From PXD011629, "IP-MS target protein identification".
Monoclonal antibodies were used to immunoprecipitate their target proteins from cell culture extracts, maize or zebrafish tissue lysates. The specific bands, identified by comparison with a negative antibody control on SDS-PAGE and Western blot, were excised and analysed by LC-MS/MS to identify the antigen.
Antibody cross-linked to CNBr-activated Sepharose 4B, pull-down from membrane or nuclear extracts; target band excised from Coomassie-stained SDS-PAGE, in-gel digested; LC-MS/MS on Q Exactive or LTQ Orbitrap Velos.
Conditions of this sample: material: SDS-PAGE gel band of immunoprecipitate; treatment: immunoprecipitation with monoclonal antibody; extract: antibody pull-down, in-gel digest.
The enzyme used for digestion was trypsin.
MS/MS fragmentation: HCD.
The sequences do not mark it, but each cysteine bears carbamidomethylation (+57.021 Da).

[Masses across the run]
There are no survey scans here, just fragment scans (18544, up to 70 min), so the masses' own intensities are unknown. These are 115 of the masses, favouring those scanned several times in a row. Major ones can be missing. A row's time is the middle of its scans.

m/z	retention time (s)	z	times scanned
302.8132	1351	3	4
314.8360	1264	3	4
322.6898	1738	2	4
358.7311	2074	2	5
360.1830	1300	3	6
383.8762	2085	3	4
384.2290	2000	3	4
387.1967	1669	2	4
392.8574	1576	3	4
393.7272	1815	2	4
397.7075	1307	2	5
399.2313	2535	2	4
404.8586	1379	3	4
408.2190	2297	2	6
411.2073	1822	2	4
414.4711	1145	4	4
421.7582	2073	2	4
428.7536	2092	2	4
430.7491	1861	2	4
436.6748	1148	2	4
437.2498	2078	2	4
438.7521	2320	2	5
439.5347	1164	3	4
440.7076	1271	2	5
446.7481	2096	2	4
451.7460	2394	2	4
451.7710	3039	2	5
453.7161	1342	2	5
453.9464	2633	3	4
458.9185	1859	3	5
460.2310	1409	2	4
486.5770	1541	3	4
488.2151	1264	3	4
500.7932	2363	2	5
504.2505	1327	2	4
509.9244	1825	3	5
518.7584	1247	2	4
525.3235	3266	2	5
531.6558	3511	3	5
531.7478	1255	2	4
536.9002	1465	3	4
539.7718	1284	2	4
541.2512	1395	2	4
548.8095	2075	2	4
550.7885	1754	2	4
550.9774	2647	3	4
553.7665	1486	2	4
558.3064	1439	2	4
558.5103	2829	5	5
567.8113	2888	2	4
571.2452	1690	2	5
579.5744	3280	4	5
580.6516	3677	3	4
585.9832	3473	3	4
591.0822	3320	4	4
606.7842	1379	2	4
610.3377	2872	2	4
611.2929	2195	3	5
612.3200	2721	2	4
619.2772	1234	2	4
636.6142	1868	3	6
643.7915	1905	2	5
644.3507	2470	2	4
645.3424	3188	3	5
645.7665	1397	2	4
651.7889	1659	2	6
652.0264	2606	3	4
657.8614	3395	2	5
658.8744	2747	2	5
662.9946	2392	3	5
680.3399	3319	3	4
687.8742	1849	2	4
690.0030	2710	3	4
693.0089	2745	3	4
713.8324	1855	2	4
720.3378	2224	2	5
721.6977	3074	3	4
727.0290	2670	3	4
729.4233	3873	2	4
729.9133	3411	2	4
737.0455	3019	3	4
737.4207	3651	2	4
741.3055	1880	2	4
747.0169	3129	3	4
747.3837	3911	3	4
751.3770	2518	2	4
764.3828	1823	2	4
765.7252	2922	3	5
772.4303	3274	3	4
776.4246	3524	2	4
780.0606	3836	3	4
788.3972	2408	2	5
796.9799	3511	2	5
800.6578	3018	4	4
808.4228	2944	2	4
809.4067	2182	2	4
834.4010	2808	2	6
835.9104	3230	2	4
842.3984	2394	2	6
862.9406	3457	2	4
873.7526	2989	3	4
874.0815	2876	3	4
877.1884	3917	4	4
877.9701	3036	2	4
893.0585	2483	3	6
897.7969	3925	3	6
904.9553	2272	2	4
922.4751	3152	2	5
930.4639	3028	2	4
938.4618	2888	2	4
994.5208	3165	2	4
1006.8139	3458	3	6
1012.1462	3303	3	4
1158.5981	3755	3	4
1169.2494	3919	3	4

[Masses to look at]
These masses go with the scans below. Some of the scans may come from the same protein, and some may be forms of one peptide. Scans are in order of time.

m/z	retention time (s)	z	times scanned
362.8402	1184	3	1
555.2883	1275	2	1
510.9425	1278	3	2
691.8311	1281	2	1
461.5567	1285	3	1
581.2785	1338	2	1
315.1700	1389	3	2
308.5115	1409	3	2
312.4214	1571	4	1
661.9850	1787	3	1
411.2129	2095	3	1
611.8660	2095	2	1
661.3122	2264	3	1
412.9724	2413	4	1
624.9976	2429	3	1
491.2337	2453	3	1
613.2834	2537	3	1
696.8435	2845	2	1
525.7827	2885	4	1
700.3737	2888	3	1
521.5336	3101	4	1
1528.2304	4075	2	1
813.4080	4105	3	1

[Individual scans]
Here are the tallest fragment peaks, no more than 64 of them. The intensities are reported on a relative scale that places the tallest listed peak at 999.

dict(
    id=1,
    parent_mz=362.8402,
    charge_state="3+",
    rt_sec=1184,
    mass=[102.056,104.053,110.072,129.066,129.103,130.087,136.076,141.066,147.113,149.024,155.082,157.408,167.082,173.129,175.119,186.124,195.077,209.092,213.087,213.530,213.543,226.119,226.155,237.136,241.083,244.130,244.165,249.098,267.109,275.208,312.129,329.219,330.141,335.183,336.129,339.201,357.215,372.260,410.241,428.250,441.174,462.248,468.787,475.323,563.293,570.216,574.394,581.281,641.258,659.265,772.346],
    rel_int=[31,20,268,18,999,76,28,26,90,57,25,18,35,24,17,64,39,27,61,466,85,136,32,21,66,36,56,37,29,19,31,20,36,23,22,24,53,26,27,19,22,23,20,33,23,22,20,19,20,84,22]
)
Fragment matches: no assignments
Proposed peptides: no peptide assigned

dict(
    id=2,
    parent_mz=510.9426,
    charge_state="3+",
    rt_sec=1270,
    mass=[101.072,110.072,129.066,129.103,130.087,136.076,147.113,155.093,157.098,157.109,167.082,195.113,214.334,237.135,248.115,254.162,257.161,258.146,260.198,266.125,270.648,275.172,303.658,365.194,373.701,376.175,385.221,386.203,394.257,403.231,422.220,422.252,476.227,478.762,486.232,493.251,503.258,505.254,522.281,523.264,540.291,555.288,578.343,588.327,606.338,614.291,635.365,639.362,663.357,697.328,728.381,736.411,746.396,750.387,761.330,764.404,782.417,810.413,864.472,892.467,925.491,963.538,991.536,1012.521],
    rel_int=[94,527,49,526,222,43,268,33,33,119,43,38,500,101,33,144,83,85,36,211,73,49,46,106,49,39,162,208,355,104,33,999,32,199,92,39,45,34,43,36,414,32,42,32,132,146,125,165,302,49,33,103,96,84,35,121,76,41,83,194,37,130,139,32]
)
Fragment matches:
immonium Q: 101.072
immonium H: 110.072
y1-H2O: 129.103
y1-NH3: 130.087
y1: 147.113
internal PP: 195.113
b2-NH3: 237.135
b2: 254.162
y2-H2O: 257.161
y2-NH3: 258.146
internal HQ: 266.125
y4^2: 270.648
y2: 275.172
internal QVH: 365.194
b8-H2O^2: 373.701
y3-H2O: 385.221
y3-NH3: 386.203
a4: 394.257
y3: 403.231
b4: 422.252
internal QVHQ: 493.251
y4-H2O: 522.281
y4-NH3: 523.264
y4: 540.291
y10^2: 555.288
a6: 578.343
b6-H2O: 588.327
b6: 606.338
a7: 635.365
y5: 639.362
b7: 663.357
a8: 736.411
b8-H2O: 746.396
y6-NH3: 750.387
b8: 764.404
a9: 864.472
b9: 892.467
y8: 925.491
a10: 963.538
b10: 991.536
y9: 1012.521
Proposed peptides:
* RPPAPSGTQVHQQK (0.99)

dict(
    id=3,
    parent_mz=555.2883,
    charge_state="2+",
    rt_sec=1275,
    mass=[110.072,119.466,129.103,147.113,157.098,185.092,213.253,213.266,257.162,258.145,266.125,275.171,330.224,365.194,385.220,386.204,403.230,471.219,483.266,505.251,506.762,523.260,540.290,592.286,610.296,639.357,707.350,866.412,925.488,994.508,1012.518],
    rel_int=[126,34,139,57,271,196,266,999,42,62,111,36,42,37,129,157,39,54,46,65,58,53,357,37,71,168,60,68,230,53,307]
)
Compared with scan 2, the neutral mass is about 421.24 Da lighter. Recurring here: that scan's y1, y2, y3, y4, y5, y8 and y9. Moved by the same mass: scan 2's b6 to 185.092 (b2 here), b9 to 471.219 (b5 here).
Fragment matches:
immonium H: 110.072
y1-H2O: 129.103
y1: 147.113
a2: 157.098
b2: 185.092
y2-H2O: 257.162
y2-NH3: 258.145
internal HQ: 266.125
y2: 275.171
internal QVH: 365.194
y3-H2O: 385.220
y3-NH3: 386.204
y3: 403.230
b5: 471.219
y9^2: 506.762
y4-NH3: 523.260
y4: 540.290
y5: 639.357
b7: 707.350
y8: 925.488
y9-H2O: 994.508
y9: 1012.518
Proposed peptides:
* PSGTQVHQQK (0.99)

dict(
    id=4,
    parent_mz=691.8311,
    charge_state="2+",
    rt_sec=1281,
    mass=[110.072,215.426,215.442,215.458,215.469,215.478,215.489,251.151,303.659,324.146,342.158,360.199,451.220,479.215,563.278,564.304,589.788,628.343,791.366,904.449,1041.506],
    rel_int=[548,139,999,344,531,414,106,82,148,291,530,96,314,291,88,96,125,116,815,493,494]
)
Fragment matches:
immonium H: 110.072
internal HI: 251.151
b3-H2O: 324.146
b3: 342.158
y3: 360.199
a4: 451.220
b4: 479.215
y10^2: 589.788
y7: 791.366
y8: 904.449
y9: 1041.506
Proposed peptides:
* FGHHISQSEGQR (0.90)

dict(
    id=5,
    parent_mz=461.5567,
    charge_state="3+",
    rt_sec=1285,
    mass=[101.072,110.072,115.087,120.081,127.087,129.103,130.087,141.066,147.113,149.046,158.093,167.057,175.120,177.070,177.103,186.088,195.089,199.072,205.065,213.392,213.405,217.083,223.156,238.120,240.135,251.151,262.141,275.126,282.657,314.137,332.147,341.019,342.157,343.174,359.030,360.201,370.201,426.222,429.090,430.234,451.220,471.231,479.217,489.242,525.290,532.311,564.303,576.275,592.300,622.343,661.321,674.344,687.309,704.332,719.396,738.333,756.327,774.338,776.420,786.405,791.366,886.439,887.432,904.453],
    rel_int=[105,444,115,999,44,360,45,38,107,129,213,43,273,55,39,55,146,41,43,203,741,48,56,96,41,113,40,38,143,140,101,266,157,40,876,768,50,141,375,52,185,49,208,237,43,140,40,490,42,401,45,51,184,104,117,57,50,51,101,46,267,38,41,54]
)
The same neutral mass as scan 4, in a different charge state and at about the same time. Shared peaks include scan 4's b3, b4, y3, y7 and y8.
Fragment matches:
immonium Q: 101.072
immonium H: 110.072
immonium F: 120.081
y1-NH3: 158.093
y1: 175.120
a2: 177.103
internal GQ: 186.088
internal GH: 195.089
internal SE-H2O: 199.072
internal SE: 217.083
internal HI-CO: 223.156
internal HI: 251.151
internal HH: 275.126
internal GHH: 332.147
b3: 342.157
y3-NH3: 343.174
y3: 360.201
a4: 451.220
y4-H2O: 471.231
b4: 479.217
y4: 489.242
a5: 564.303
y5: 576.275
b5: 592.300
b6-H2O: 661.321
y6-NH3: 687.309
y6: 704.332
y7-NH3: 774.338
y7: 791.366
y8-H2O: 886.439
y8-NH3: 887.432
y8: 904.453
Proposed peptides:
* FGHHISQSEGQR (0.99)

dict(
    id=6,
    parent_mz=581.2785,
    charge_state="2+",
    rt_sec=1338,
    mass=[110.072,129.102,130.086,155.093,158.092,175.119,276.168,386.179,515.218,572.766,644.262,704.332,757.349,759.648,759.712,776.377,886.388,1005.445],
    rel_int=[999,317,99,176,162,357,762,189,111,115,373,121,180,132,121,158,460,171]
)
Fragment matches:
y1-NH3: 158.092
y1: 175.119
y2: 276.168
b3: 386.179
b4: 515.218
parent-NH3^2: 572.766
b5: 644.262
b6: 757.349
y6: 776.377
b7: 886.388
y8: 1005.445
Proposed peptides:
* RNDEELETR (0.99)

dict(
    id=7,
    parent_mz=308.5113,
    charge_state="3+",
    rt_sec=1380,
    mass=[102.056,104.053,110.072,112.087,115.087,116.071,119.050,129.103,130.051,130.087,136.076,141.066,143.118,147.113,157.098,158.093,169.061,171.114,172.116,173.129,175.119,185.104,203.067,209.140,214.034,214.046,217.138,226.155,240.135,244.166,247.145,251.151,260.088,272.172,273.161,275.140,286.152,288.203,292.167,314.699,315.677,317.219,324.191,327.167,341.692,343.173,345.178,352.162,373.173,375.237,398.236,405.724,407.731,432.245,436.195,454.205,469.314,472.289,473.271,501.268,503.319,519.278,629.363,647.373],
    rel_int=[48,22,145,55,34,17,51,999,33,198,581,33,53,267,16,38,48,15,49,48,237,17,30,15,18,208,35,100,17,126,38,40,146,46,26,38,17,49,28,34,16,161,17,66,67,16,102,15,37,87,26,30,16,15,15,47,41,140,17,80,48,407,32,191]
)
Fragment matches:
y1-H2O: 129.103
y1-NH3: 130.087
immonium Y: 136.076
y1: 147.113
internal SDG: 260.088
y6-NH3^2: 315.677
y3: 317.219
y6^2: 324.191
internal SDGI: 373.173
y7^2: 405.724
y4: 432.245
y5-H2O: 501.268
y5: 519.278
y6-H2O: 629.363
y6: 647.373
Proposed peptides:
* IYKSDGIK (0.99)

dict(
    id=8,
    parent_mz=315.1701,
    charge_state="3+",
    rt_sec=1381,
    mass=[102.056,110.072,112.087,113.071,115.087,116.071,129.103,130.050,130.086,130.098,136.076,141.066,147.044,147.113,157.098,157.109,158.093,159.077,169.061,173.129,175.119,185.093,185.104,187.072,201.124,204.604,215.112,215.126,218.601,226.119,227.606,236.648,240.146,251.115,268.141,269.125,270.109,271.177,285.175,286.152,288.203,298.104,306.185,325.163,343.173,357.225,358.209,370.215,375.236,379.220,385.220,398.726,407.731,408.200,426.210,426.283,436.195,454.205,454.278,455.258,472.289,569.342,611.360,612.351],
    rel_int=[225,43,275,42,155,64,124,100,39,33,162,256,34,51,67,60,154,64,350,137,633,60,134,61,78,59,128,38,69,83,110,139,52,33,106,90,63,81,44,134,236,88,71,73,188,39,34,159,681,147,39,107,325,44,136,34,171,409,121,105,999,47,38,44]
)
Fragment matches:
a1: 102.056
immonium R-NH3: 112.087
internal PS-CO: 157.098
y1-H2O: 157.109
y1-NH3: 158.093
a2: 159.077
b2-H2O: 169.061
internal SL-CO: 173.129
y1: 175.119
internal PS: 185.093
b2: 187.072
internal SL: 201.124
b4-H2O^2: 227.606
y4^2: 236.648
internal ER-H2O: 268.141
y2-NH3: 271.177
internal ER: 286.152
y2: 288.203
b3-H2O: 298.104
y5-NH3^2: 306.185
internal GER-H2O: 325.163
internal GER: 343.173
y3-H2O: 357.225
y3-NH3: 358.209
y6-H2O^2: 370.215
y3: 375.236
y6^2: 379.220
y7-H2O^2: 398.726
y7^2: 407.731
b4-H2O: 454.205
y4-H2O: 454.278
y4-NH3: 455.258
y4: 472.289
y5-NH3: 611.360
Proposed peptides:
* EGERPSLR (0.99)

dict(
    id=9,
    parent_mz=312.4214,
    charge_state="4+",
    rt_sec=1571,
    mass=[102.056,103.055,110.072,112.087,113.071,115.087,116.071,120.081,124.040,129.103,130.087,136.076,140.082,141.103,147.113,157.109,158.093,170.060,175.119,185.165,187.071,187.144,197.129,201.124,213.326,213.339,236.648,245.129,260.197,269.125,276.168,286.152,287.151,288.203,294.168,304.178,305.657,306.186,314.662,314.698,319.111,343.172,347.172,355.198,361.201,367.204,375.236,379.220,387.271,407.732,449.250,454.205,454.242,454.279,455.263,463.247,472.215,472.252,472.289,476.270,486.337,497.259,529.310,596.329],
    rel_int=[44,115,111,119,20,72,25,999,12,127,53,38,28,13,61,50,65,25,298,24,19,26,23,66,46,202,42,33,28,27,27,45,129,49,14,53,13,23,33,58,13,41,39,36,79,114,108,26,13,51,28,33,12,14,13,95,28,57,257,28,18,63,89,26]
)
Against scan 8, the neutral mass is about 303.17 Da heavier. Shared peaks include that scan's y1, y2, y3, y4, y4^2, y6^2 and y7^2.
Fragment matches:
immonium E: 102.056
immonium R-NH3: 112.087
immonium F: 120.081
y1-H2O: 157.109
y1-NH3: 158.093
y1: 175.119
internal EG: 187.071
internal SL: 201.124
y4^2: 236.648
internal RE: 286.152
b2-NH3: 287.151
y2: 288.203
b2: 304.178
y5-NH3^2: 306.186
y5^2: 314.698
internal REG: 343.172
y9^3: 367.204
y3: 375.236
y6^2: 379.220
y7^2: 407.732
y4-H2O: 454.279
y4-NH3: 455.263
y8-H2O^2: 463.247
internal REGE: 472.215
y8^2: 472.252
y4: 472.289
Proposed peptides:
* FREGERPSLR (0.99)

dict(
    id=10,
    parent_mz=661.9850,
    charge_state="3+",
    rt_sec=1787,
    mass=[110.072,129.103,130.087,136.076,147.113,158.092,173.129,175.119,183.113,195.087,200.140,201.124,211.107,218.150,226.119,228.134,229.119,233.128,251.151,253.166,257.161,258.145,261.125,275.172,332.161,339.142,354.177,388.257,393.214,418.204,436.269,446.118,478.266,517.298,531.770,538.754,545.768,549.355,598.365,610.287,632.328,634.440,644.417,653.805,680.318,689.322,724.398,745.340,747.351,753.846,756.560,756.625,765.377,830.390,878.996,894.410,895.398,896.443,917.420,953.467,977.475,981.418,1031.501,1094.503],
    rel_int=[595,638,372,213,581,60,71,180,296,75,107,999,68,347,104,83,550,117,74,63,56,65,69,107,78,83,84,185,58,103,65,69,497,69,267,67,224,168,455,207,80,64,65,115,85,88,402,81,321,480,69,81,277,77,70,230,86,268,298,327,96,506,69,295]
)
Fragment matches:
immonium H: 110.072
y1-H2O: 129.103
y1-NH3: 130.087
immonium Y: 136.076
y1: 147.113
internal GH: 195.087
y2-H2O: 200.140
y2-NH3: 201.124
y2: 218.150
internal PY-CO: 233.128
b2-NH3: 253.166
internal PY: 261.125
internal PYA: 332.161
y4: 478.266
b10^2: 545.768
b11^2: 610.287
b12^2: 653.805
b13-H2O^2: 680.318
b13^2: 689.322
b6: 724.398
b14^2: 753.846
y7: 765.377
y8: 894.410
b8: 896.443
b9: 953.467
Proposed peptides:
* LREPLDGDGHESAEPYAK (0.99)
Likely also present: EVLSM[Oxidation]DDEIQK (2+), giving b2 229.119, y2 275.172, y3 388.257, y4 517.298, y5 632.328, y6 747.351, y8 981.418, y9 1094.503

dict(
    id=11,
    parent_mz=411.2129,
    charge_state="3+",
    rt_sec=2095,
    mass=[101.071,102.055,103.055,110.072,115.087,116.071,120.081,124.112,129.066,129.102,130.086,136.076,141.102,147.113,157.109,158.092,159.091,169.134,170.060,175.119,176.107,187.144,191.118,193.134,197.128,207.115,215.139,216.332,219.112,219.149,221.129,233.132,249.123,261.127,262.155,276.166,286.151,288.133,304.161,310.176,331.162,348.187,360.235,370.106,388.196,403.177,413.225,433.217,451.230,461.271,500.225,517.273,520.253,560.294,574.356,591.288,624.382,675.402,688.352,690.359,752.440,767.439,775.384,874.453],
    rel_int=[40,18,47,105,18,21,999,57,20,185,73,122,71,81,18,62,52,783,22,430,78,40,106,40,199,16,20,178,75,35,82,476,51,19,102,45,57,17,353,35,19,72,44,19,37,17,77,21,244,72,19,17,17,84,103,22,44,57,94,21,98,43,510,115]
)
Fragment matches:
internal GA-CO: 101.071
immonium H: 110.072
immonium F: 120.081
internal GA: 129.066
y1-H2O: 157.109
y1-NH3: 158.092
y1: 175.119
internal AF-CO: 191.118
b2-CH4SO: 197.128
y3^2: 207.115
internal AF: 219.112
a2: 233.132
b2: 261.127
y2: 276.166
y7^2: 388.196
y3: 413.225
b10-H2O^2: 520.253
y4: 560.294
y6: 688.352
y7: 775.384
y8: 874.453
Proposed peptides:
* M[Oxidation]LPVSGAFHTR (0.99)

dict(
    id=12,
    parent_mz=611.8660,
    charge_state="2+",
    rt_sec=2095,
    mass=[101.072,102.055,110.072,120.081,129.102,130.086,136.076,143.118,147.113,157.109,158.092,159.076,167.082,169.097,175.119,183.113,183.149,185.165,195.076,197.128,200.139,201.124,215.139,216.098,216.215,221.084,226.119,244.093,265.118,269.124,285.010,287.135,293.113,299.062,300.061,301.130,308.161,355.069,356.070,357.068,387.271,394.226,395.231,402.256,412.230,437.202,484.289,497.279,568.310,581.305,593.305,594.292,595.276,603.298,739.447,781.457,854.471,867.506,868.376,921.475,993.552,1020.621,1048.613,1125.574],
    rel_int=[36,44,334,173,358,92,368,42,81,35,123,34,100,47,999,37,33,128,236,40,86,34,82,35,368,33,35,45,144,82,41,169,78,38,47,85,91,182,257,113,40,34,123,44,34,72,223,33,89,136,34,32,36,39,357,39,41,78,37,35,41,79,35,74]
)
Fragment matches:
y1-H2O: 157.109
y1-NH3: 158.092
y1: 175.119
a2: 185.165
internal PLSP: 395.231
b4: 484.289
y9-NH3^2: 497.279
y7: 739.447
b7: 781.457
y8: 854.471
y9-NH3: 993.552
a10: 1020.621
b10: 1048.613
Proposed peptides:
* LVRDPLSPAVR (0.90)

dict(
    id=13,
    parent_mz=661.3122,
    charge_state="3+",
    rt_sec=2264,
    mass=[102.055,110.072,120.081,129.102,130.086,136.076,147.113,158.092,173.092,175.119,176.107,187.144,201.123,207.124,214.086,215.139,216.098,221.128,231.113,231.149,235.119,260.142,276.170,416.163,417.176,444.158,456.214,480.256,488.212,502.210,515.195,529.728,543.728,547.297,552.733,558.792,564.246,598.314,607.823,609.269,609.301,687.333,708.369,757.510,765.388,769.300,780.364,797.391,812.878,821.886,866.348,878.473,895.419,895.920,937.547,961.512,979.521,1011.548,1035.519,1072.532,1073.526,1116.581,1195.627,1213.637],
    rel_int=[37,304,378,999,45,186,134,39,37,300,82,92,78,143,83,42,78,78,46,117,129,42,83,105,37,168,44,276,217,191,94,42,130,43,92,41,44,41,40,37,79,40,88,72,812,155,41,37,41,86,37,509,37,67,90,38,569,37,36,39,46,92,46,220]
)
Fragment matches:
immonium E: 102.055
immonium H: 110.072
immonium F: 120.081
y1-NH3: 158.092
y1: 175.119
internal TI-CO: 187.144
internal PH-CO: 207.124
internal TI: 215.139
internal PH: 235.119
b2: 276.170
y4: 480.256
b8^2: 502.210
b9-H2O^2: 543.728
b9^2: 552.733
y10^2: 558.792
y11-H2O^2: 598.314
b5: 609.269
y5: 609.301
y6: 708.369
y7: 765.388
b6: 769.300
y14^2: 780.364
b7: 866.348
y8: 878.473
y9-H2O: 961.512
y9: 979.521
y10: 1116.581
y11-H2O: 1195.627
y11: 1213.637
Proposed peptides:
* KFM[Oxidation]ADCPHTIGVEFGTR (0.99)

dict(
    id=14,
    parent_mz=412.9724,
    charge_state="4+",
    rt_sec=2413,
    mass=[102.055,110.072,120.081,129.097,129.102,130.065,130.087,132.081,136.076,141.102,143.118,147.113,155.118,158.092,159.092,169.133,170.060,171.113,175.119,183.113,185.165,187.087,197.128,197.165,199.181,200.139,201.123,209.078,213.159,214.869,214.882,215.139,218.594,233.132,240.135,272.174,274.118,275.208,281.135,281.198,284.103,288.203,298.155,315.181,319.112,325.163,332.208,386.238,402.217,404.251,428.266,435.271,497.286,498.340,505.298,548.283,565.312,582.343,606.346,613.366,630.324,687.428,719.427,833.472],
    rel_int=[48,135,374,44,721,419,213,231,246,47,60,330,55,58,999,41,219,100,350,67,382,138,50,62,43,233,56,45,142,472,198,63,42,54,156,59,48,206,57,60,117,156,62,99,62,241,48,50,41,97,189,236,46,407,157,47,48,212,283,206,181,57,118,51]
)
Fragment matches:
immonium E: 102.055
y1-H2O: 129.102
y1-NH3: 130.087
y1: 147.113
b2^2: 158.092
immonium W: 159.092
y2: 275.208
b2-NH3: 298.155
b2: 315.181
y3-H2O: 386.238
y3: 404.251
b3: 428.266
b4-H2O: 497.286
y4: 505.298
y5: 606.346
b5: 630.324
y6: 719.427
y7: 833.472
Proposed peptides:
* KWISDWNLTTEKK (0.98)

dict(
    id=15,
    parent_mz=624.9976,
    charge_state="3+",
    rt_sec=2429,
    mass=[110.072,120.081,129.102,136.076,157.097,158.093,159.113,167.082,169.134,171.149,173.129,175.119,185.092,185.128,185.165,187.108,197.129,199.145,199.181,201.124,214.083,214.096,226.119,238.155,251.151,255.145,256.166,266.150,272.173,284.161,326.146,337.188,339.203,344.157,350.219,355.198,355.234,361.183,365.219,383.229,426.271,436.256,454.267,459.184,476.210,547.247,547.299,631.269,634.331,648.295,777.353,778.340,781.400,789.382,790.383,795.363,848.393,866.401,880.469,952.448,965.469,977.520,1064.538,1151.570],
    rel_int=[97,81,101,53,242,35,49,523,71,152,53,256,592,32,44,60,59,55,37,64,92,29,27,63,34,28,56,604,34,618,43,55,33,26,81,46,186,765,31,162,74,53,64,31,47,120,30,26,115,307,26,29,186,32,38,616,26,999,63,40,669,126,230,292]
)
Fragment matches:
immonium H: 110.072
immonium F: 120.081
y1-NH3: 158.093
y1: 175.119
a2: 185.165
y2-NH3: 255.145
y2: 272.173
b3: 350.219
y4: 547.299
y5: 634.331
y6: 781.400
y7: 880.469
y8: 977.520
Proposed peptides:
* VLHM[Oxidation]VGDKPVFSFQPR (0.90)

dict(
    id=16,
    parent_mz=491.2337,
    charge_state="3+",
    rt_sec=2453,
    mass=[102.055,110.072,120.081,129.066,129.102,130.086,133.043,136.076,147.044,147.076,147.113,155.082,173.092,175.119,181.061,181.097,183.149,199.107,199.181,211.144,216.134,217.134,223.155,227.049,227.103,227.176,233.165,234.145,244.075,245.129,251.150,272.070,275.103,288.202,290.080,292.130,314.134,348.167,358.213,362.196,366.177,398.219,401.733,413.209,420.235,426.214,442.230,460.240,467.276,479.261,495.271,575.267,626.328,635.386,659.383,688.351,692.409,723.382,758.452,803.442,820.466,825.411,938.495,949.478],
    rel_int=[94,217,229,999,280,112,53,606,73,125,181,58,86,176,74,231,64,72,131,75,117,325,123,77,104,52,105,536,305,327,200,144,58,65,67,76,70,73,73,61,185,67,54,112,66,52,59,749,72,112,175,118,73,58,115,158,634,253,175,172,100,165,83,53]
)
Fragment matches:
a1: 102.055
immonium H: 110.072
immonium F: 120.081
y1-H2O: 129.102
y1-NH3: 130.086
immonium C(cam): 133.043
y1: 147.113
y3-H2O^2: 173.092
y2-H2O: 216.134
y2: 234.145
b2-H2O: 272.070
b2: 290.080
internal PES: 314.134
internal PFL: 358.213
internal HID: 366.177
internal FLH: 398.219
y7^2: 413.209
y4-H2O: 442.230
y4: 460.240
internal LHID: 479.261
internal PFLH: 495.271
y5: 575.267
y6: 688.351
internal PFLHID: 723.382
y7: 825.411
y8: 938.495
Proposed peptides:
* ECPFLHIDPESK (0.99)

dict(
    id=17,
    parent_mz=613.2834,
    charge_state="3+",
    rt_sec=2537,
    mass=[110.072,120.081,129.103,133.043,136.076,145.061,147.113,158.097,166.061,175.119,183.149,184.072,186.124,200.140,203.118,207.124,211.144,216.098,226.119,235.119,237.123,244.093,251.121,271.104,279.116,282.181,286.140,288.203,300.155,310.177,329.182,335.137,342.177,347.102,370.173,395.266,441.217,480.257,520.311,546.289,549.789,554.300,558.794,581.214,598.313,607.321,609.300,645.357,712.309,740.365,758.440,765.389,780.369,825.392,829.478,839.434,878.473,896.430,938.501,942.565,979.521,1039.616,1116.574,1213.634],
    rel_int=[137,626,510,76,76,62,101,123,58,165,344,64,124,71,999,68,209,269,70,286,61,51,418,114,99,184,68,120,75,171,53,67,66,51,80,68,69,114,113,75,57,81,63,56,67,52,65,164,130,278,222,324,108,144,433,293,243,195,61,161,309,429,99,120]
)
Relative to scan 13, this peptide measures about 144.09 Da lighter. The peaks in common include that scan's y5, y7, y8, y9, y10, y10^2, y11 and y14^2.
Fragment matches:
immonium H: 110.072
immonium F: 120.081
immonium C(cam): 133.043
y1: 175.119
a2: 251.121
b2: 279.116
internal GVE: 286.140
internal ADC: 347.102
y4: 480.257
y10-H2O^2: 549.789
y10^2: 558.794
y11-H2O^2: 598.313
y11^2: 607.321
y5: 609.300
y7: 765.389
y14^2: 780.369
y8: 878.473
y9: 979.521
y10: 1116.574
y11: 1213.634
Proposed peptides:
* FMADCPHTIGVEFGTR (0.99)

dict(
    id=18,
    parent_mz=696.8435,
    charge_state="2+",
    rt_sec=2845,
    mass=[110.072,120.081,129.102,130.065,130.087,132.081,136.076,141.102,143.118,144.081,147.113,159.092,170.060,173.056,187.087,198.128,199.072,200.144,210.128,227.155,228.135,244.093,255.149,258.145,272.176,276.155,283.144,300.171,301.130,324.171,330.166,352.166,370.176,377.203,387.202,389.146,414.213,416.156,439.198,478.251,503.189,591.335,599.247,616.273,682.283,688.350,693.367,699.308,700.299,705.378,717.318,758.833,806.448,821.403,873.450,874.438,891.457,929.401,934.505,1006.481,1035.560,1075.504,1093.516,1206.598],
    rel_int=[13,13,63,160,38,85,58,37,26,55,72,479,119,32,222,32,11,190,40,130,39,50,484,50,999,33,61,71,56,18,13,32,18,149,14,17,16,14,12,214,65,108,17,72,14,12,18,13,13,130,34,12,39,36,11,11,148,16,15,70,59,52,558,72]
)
Fragment matches:
y1-H2O: 129.102
y1-NH3: 130.087
y1: 147.113
immonium W: 159.092
internal NL: 228.135
y2-H2O: 258.145
a2: 272.176
y2: 276.155
b2: 300.171
internal WN: 301.130
y3: 377.203
b3: 387.202
internal SDW: 389.146
internal WNL: 414.213
internal DWN: 416.156
y4: 478.251
internal SDWN: 503.189
y5: 591.335
y6-NH3: 688.350
y6: 705.378
y7-H2O: 873.450
y7-NH3: 874.438
y7: 891.457
y8: 1006.481
y9-H2O: 1075.504
y9: 1093.516
y10: 1206.598
Proposed peptides:
* WISDWNLTTEK (0.99)

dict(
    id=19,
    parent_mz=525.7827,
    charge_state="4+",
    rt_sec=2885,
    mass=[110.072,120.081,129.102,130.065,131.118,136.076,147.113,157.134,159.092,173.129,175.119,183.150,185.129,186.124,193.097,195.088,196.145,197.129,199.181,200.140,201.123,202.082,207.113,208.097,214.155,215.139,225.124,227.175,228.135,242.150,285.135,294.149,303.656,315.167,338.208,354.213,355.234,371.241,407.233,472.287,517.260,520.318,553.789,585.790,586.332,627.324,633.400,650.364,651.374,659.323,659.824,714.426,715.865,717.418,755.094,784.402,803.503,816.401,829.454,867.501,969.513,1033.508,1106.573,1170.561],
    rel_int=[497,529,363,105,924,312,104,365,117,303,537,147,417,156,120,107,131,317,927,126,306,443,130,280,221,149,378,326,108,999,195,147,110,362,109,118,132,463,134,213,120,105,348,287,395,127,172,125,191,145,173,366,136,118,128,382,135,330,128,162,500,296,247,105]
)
Fragment matches:
immonium H: 110.072
immonium F: 120.081
internal LS-CO: 173.129
y1: 175.119
y3^2: 186.124
internal HG: 195.088
internal PV: 197.129
internal LL-CO: 199.181
internal LS: 201.123
internal SN: 202.082
a2: 214.155
b2-NH3: 225.124
internal LL: 227.175
y4-NH3^2: 228.135
b2: 242.150
internal FH: 285.135
internal LSN: 315.167
b3-NH3: 338.208
y3-NH3: 354.213
b3: 355.234
y3: 371.241
y4: 472.287
y9^2: 517.260
y10-CH4SO^2: 553.789
y10^2: 585.790
y5: 586.332
b11-NH3^2: 627.324
y11^2: 659.323
y11^2 13C: 659.824
y6: 714.426
y12^2: 715.865
y14-CH4SO^2: 784.402
y14^2: 816.401
y7: 829.454
y9-CH4SO: 969.513
y9: 1033.508
y10-CH4SO: 1106.573
y10: 1170.561
Proposed peptides:
* LQLLSNLFHGM[Oxidation]DKNTPVR at M+1 (0.99)

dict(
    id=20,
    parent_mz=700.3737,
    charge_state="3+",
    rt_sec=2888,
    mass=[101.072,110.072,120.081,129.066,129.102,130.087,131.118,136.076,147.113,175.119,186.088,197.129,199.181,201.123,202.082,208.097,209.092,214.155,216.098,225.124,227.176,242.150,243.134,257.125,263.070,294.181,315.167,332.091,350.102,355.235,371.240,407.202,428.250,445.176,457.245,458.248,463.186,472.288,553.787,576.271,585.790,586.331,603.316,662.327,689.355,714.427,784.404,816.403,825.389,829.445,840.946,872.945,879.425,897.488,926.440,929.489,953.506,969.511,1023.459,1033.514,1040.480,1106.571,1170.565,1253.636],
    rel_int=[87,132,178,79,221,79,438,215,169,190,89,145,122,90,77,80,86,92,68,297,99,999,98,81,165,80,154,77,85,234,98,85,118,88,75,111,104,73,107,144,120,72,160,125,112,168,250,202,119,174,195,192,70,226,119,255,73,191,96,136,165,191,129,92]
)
Fragment matches:
immonium Q: 101.072
immonium H: 110.072
immonium F: 120.081
y1: 175.119
a2: 214.155
b2-NH3: 225.124
b2: 242.150
internal LSN: 315.167
b3: 355.235
y3: 371.240
internal LLSN: 428.250
y4: 472.288
y10-CH4SO^2: 553.787
y10^2: 585.790
y5: 586.331
y6: 714.427
y14-CH4SO^2: 784.404
y14^2: 816.403
y15-CH4SO^2: 840.946
y15^2: 872.945
y16-CH4SO^2: 897.488
y16^2: 929.489
y9-CH4SO: 969.511
y9: 1033.514
y10-CH4SO: 1106.571
y10: 1170.565
b11-NH3: 1253.636
Proposed peptides:
* LQLLSNLFHGM[Oxidation]DKNTPVR (0.99)
Likely also present: M[Oxidation]DSLLIAGQINTYCQNIK (3+), giving y1 147.113, b2 263.070, b3 350.102, b4 463.186, b5 576.271, y5 662.327, b6 689.355, y6 825.389, y7 926.440, y8 1040.480

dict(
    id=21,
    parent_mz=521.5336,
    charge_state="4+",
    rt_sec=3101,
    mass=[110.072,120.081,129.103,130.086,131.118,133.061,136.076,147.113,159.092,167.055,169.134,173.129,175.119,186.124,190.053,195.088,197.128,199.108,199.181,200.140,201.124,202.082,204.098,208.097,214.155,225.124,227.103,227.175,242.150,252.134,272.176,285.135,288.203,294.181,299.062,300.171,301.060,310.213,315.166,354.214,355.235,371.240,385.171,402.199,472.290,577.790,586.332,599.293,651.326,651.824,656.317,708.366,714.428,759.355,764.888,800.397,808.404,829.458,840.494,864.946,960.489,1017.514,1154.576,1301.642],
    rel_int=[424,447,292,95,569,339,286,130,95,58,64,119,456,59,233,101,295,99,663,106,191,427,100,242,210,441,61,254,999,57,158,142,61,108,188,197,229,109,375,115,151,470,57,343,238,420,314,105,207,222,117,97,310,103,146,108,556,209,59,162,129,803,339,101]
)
Relative to scan 20, this peptide measures about 15.99 Da lighter. Recurring here: scan 20's b2, b3, y1, y3, y4, y5 and y6. Shifted by that mass, divided by the ion's charge: scan 20's y9 to 1017.514, y10 to 1154.576, y10^2 to 577.790, y14^2 to 808.404, y15^2 to 864.946.
Fragment matches:
immonium H: 110.072
immonium F: 120.081
internal PV-CO: 169.134
internal LS-CO: 173.129
y1: 175.119
y3^2: 186.124
internal HG: 195.088
internal PV: 197.128
internal TP: 199.108
internal LL-CO: 199.181
internal LS: 201.124
internal SN: 202.082
a2: 214.155
b2-NH3: 225.124
internal LL: 227.175
b2: 242.150
internal FH: 285.135
internal LSN: 315.166
y3-NH3: 354.214
b3: 355.235
y3: 371.240
y4: 472.290
y10^2: 577.790
y5: 586.332
y11^2: 651.326
y11^2 13C: 651.824
y6: 714.428
y13^2: 764.888
y14^2: 808.404
y7: 829.458
y15^2: 864.946
y8: 960.489
y9: 1017.514
y10: 1154.576
y11: 1301.642
Proposed peptides:
* LQLLSNLFHGMDKNTPVR (0.99)

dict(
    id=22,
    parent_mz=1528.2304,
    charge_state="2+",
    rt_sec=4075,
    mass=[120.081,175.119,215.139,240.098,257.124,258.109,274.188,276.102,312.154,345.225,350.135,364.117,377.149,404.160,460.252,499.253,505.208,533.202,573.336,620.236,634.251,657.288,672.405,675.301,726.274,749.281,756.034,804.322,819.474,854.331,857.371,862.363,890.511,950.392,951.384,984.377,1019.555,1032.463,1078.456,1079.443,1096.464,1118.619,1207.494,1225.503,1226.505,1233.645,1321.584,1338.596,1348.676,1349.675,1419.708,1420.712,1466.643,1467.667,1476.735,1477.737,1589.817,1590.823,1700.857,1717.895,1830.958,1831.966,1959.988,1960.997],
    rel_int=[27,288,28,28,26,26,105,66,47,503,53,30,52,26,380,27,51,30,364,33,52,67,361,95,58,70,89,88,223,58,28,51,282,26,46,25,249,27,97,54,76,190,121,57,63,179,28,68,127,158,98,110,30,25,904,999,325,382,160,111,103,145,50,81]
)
Fragment matches:
immonium F: 120.081
y1: 175.119
a2: 215.139
internal QE-H2O: 240.098
internal QQ: 257.124
internal QE: 258.109
y2: 274.188
internal M[Oxidation]Q: 276.102
b3-H2O: 312.154
y3: 345.225
internal SFD: 350.135
internal DTM[Oxidation]: 364.117
internal TM[Oxidation]Q: 377.149
internal M[Oxidation]QQ: 404.160
y4: 460.252
internal QQEL: 499.253
internal TM[Oxidation]QQ: 505.208
internal M[Oxidation]QQE: 533.202
y5: 573.336
y6: 672.405
b6-H2O: 675.301
y7: 819.474
y8: 890.511
b8-H2O: 950.392
b8-NH3: 951.384
y9: 1019.555
b9-CH4SO: 1032.463
b9-H2O: 1078.456
b9-NH3: 1079.443
b9: 1096.464
y10: 1118.619
b10-H2O: 1207.494
b10: 1225.503
b10 13C: 1226.505
y11: 1233.645
b11: 1338.596
y12: 1348.676
y12 13C: 1349.675
y13: 1419.708
y13 13C: 1420.712
b12: 1466.643
y14: 1476.735
y14 13C: 1477.737
y15: 1589.817
y15 13C: 1590.823
y16-NH3: 1700.857
y17: 1830.958
y17 13C: 1831.966
Proposed peptides:
* EISFDTM[Oxidation]QQELQIGADDVEAFVIDAVR (0.99)

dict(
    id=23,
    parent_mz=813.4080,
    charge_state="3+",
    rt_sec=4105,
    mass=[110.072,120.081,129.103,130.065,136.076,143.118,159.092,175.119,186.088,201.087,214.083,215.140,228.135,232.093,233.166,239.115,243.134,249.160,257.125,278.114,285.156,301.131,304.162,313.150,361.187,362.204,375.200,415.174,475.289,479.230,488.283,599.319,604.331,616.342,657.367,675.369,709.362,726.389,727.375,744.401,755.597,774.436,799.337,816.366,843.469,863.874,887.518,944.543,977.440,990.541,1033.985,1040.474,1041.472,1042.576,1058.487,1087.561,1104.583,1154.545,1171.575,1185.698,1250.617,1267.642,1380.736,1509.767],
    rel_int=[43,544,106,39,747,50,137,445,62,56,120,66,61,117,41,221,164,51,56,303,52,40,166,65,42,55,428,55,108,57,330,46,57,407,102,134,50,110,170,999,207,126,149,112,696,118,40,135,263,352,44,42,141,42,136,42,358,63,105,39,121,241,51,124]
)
Fragment matches:
immonium F: 120.081
immonium Y: 136.076
immonium W: 159.092
y1: 175.119
internal AN: 186.088
internal AE: 201.087
b3-H2O: 214.083
internal IE-CO: 215.140
internal VQ: 228.135
b3: 232.093
internal IE: 243.134
internal QQ: 257.125
internal YN: 278.114
internal VAN: 285.156
internal NW: 301.131
y2: 304.162
b4-H2O: 313.150
internal NFV: 361.187
y3: 375.200
internal NNW: 415.174
y4: 488.283
y5-NH3: 599.319
y5: 616.342
y6-H2O: 726.389
y6-NH3: 727.375
y6: 744.401
b8-NH3: 799.337
b8: 816.366
y7: 843.469
y8: 990.541
b10-H2O: 1040.474
b10-NH3: 1041.472
b10: 1058.487
y9-NH3: 1087.561
y9: 1104.583
b11-NH3: 1154.545
b11: 1171.575
y10-NH3: 1250.617
y10: 1267.642
y11: 1380.736
y12: 1509.767
Proposed peptides:
* SGSVANNWIEIYNFVQQLAER (0.99)

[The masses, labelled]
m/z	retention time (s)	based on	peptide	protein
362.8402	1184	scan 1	no label	-
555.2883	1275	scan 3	PSGTQVHQQK	CD2
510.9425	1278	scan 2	RPPAPSGTQVHQQK	CD2
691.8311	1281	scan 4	FGHHISQSEGQR	MTFR2
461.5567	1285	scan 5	FGHHISQSEGQR	MTFR2
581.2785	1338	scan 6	RNDEELETR	CD2
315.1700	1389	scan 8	EGERPSLR	EIF3M
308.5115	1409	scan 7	IYKSDGIK	SLC25A5
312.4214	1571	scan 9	FREGERPSLR	EIF3M
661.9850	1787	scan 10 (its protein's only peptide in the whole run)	LREPLDGDGHESAEPYAK	RNASEH1 (rests on one peptide)
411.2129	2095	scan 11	M[Oxidation]LPVSGAFHTR	MCAT
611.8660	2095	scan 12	LVRDPLSPAVR	MTFR2
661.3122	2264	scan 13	KFM[Oxidation]ADCPHTIGVEFGTR	RAB14
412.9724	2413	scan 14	KWISDWNLTTEKK	EIF3M
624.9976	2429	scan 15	VLHM[Oxidation]VGDKPVFSFQPR	SARS2
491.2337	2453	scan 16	ECPFLHIDPESK	CPSF4
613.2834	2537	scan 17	FMADCPHTIGVEFGTR	RAB14
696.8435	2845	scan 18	WISDWNLTTEK	EIF3M
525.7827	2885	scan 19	LQLLSNLFHGM[Oxidation]DKNTPVR at M+1	EIF3M
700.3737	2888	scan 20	LQLLSNLFHGM[Oxidation]DKNTPVR	EIF3M
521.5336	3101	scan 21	LQLLSNLFHGMDKNTPVR	EIF3M
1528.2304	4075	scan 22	EISFDTM[Oxidation]QQELQIGADDVEAFVIDAVR	EIF3M
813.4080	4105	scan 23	SGSVANNWIEIYNFVQQLAER	ANTXR2

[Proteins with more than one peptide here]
- Scans 2, 3 and 6: 3 peptides of T-cell surface antigen CD2 (CD2, P06729, Homo sapiens). These scans cover residues 244-252 and 311-324 of its 351 residues.
- Scans 4, 5 and 12: 2 peptides of Mitochondrial fission regulator 2 (MTFR2, Q6P444, Homo sapiens). These scans cover residues 113-123 and 349-360 of its 385 residues.
- Scans 8, 9, 14, 18, 19, 20, 21 and 22: 6 peptides of Eukaryotic translation initiation factor 3 subunit M (EIF3M, Q7L2H7, Homo sapiens). These scans cover residues 93-120, 149-161 and 291-317 of its 374 residues.
- Scans 13 and 17: 2 peptides of Ras-related protein Rab-14 (RAB14, P61106, Homo sapiens). These scans cover residues 35-51 of its 215 residues.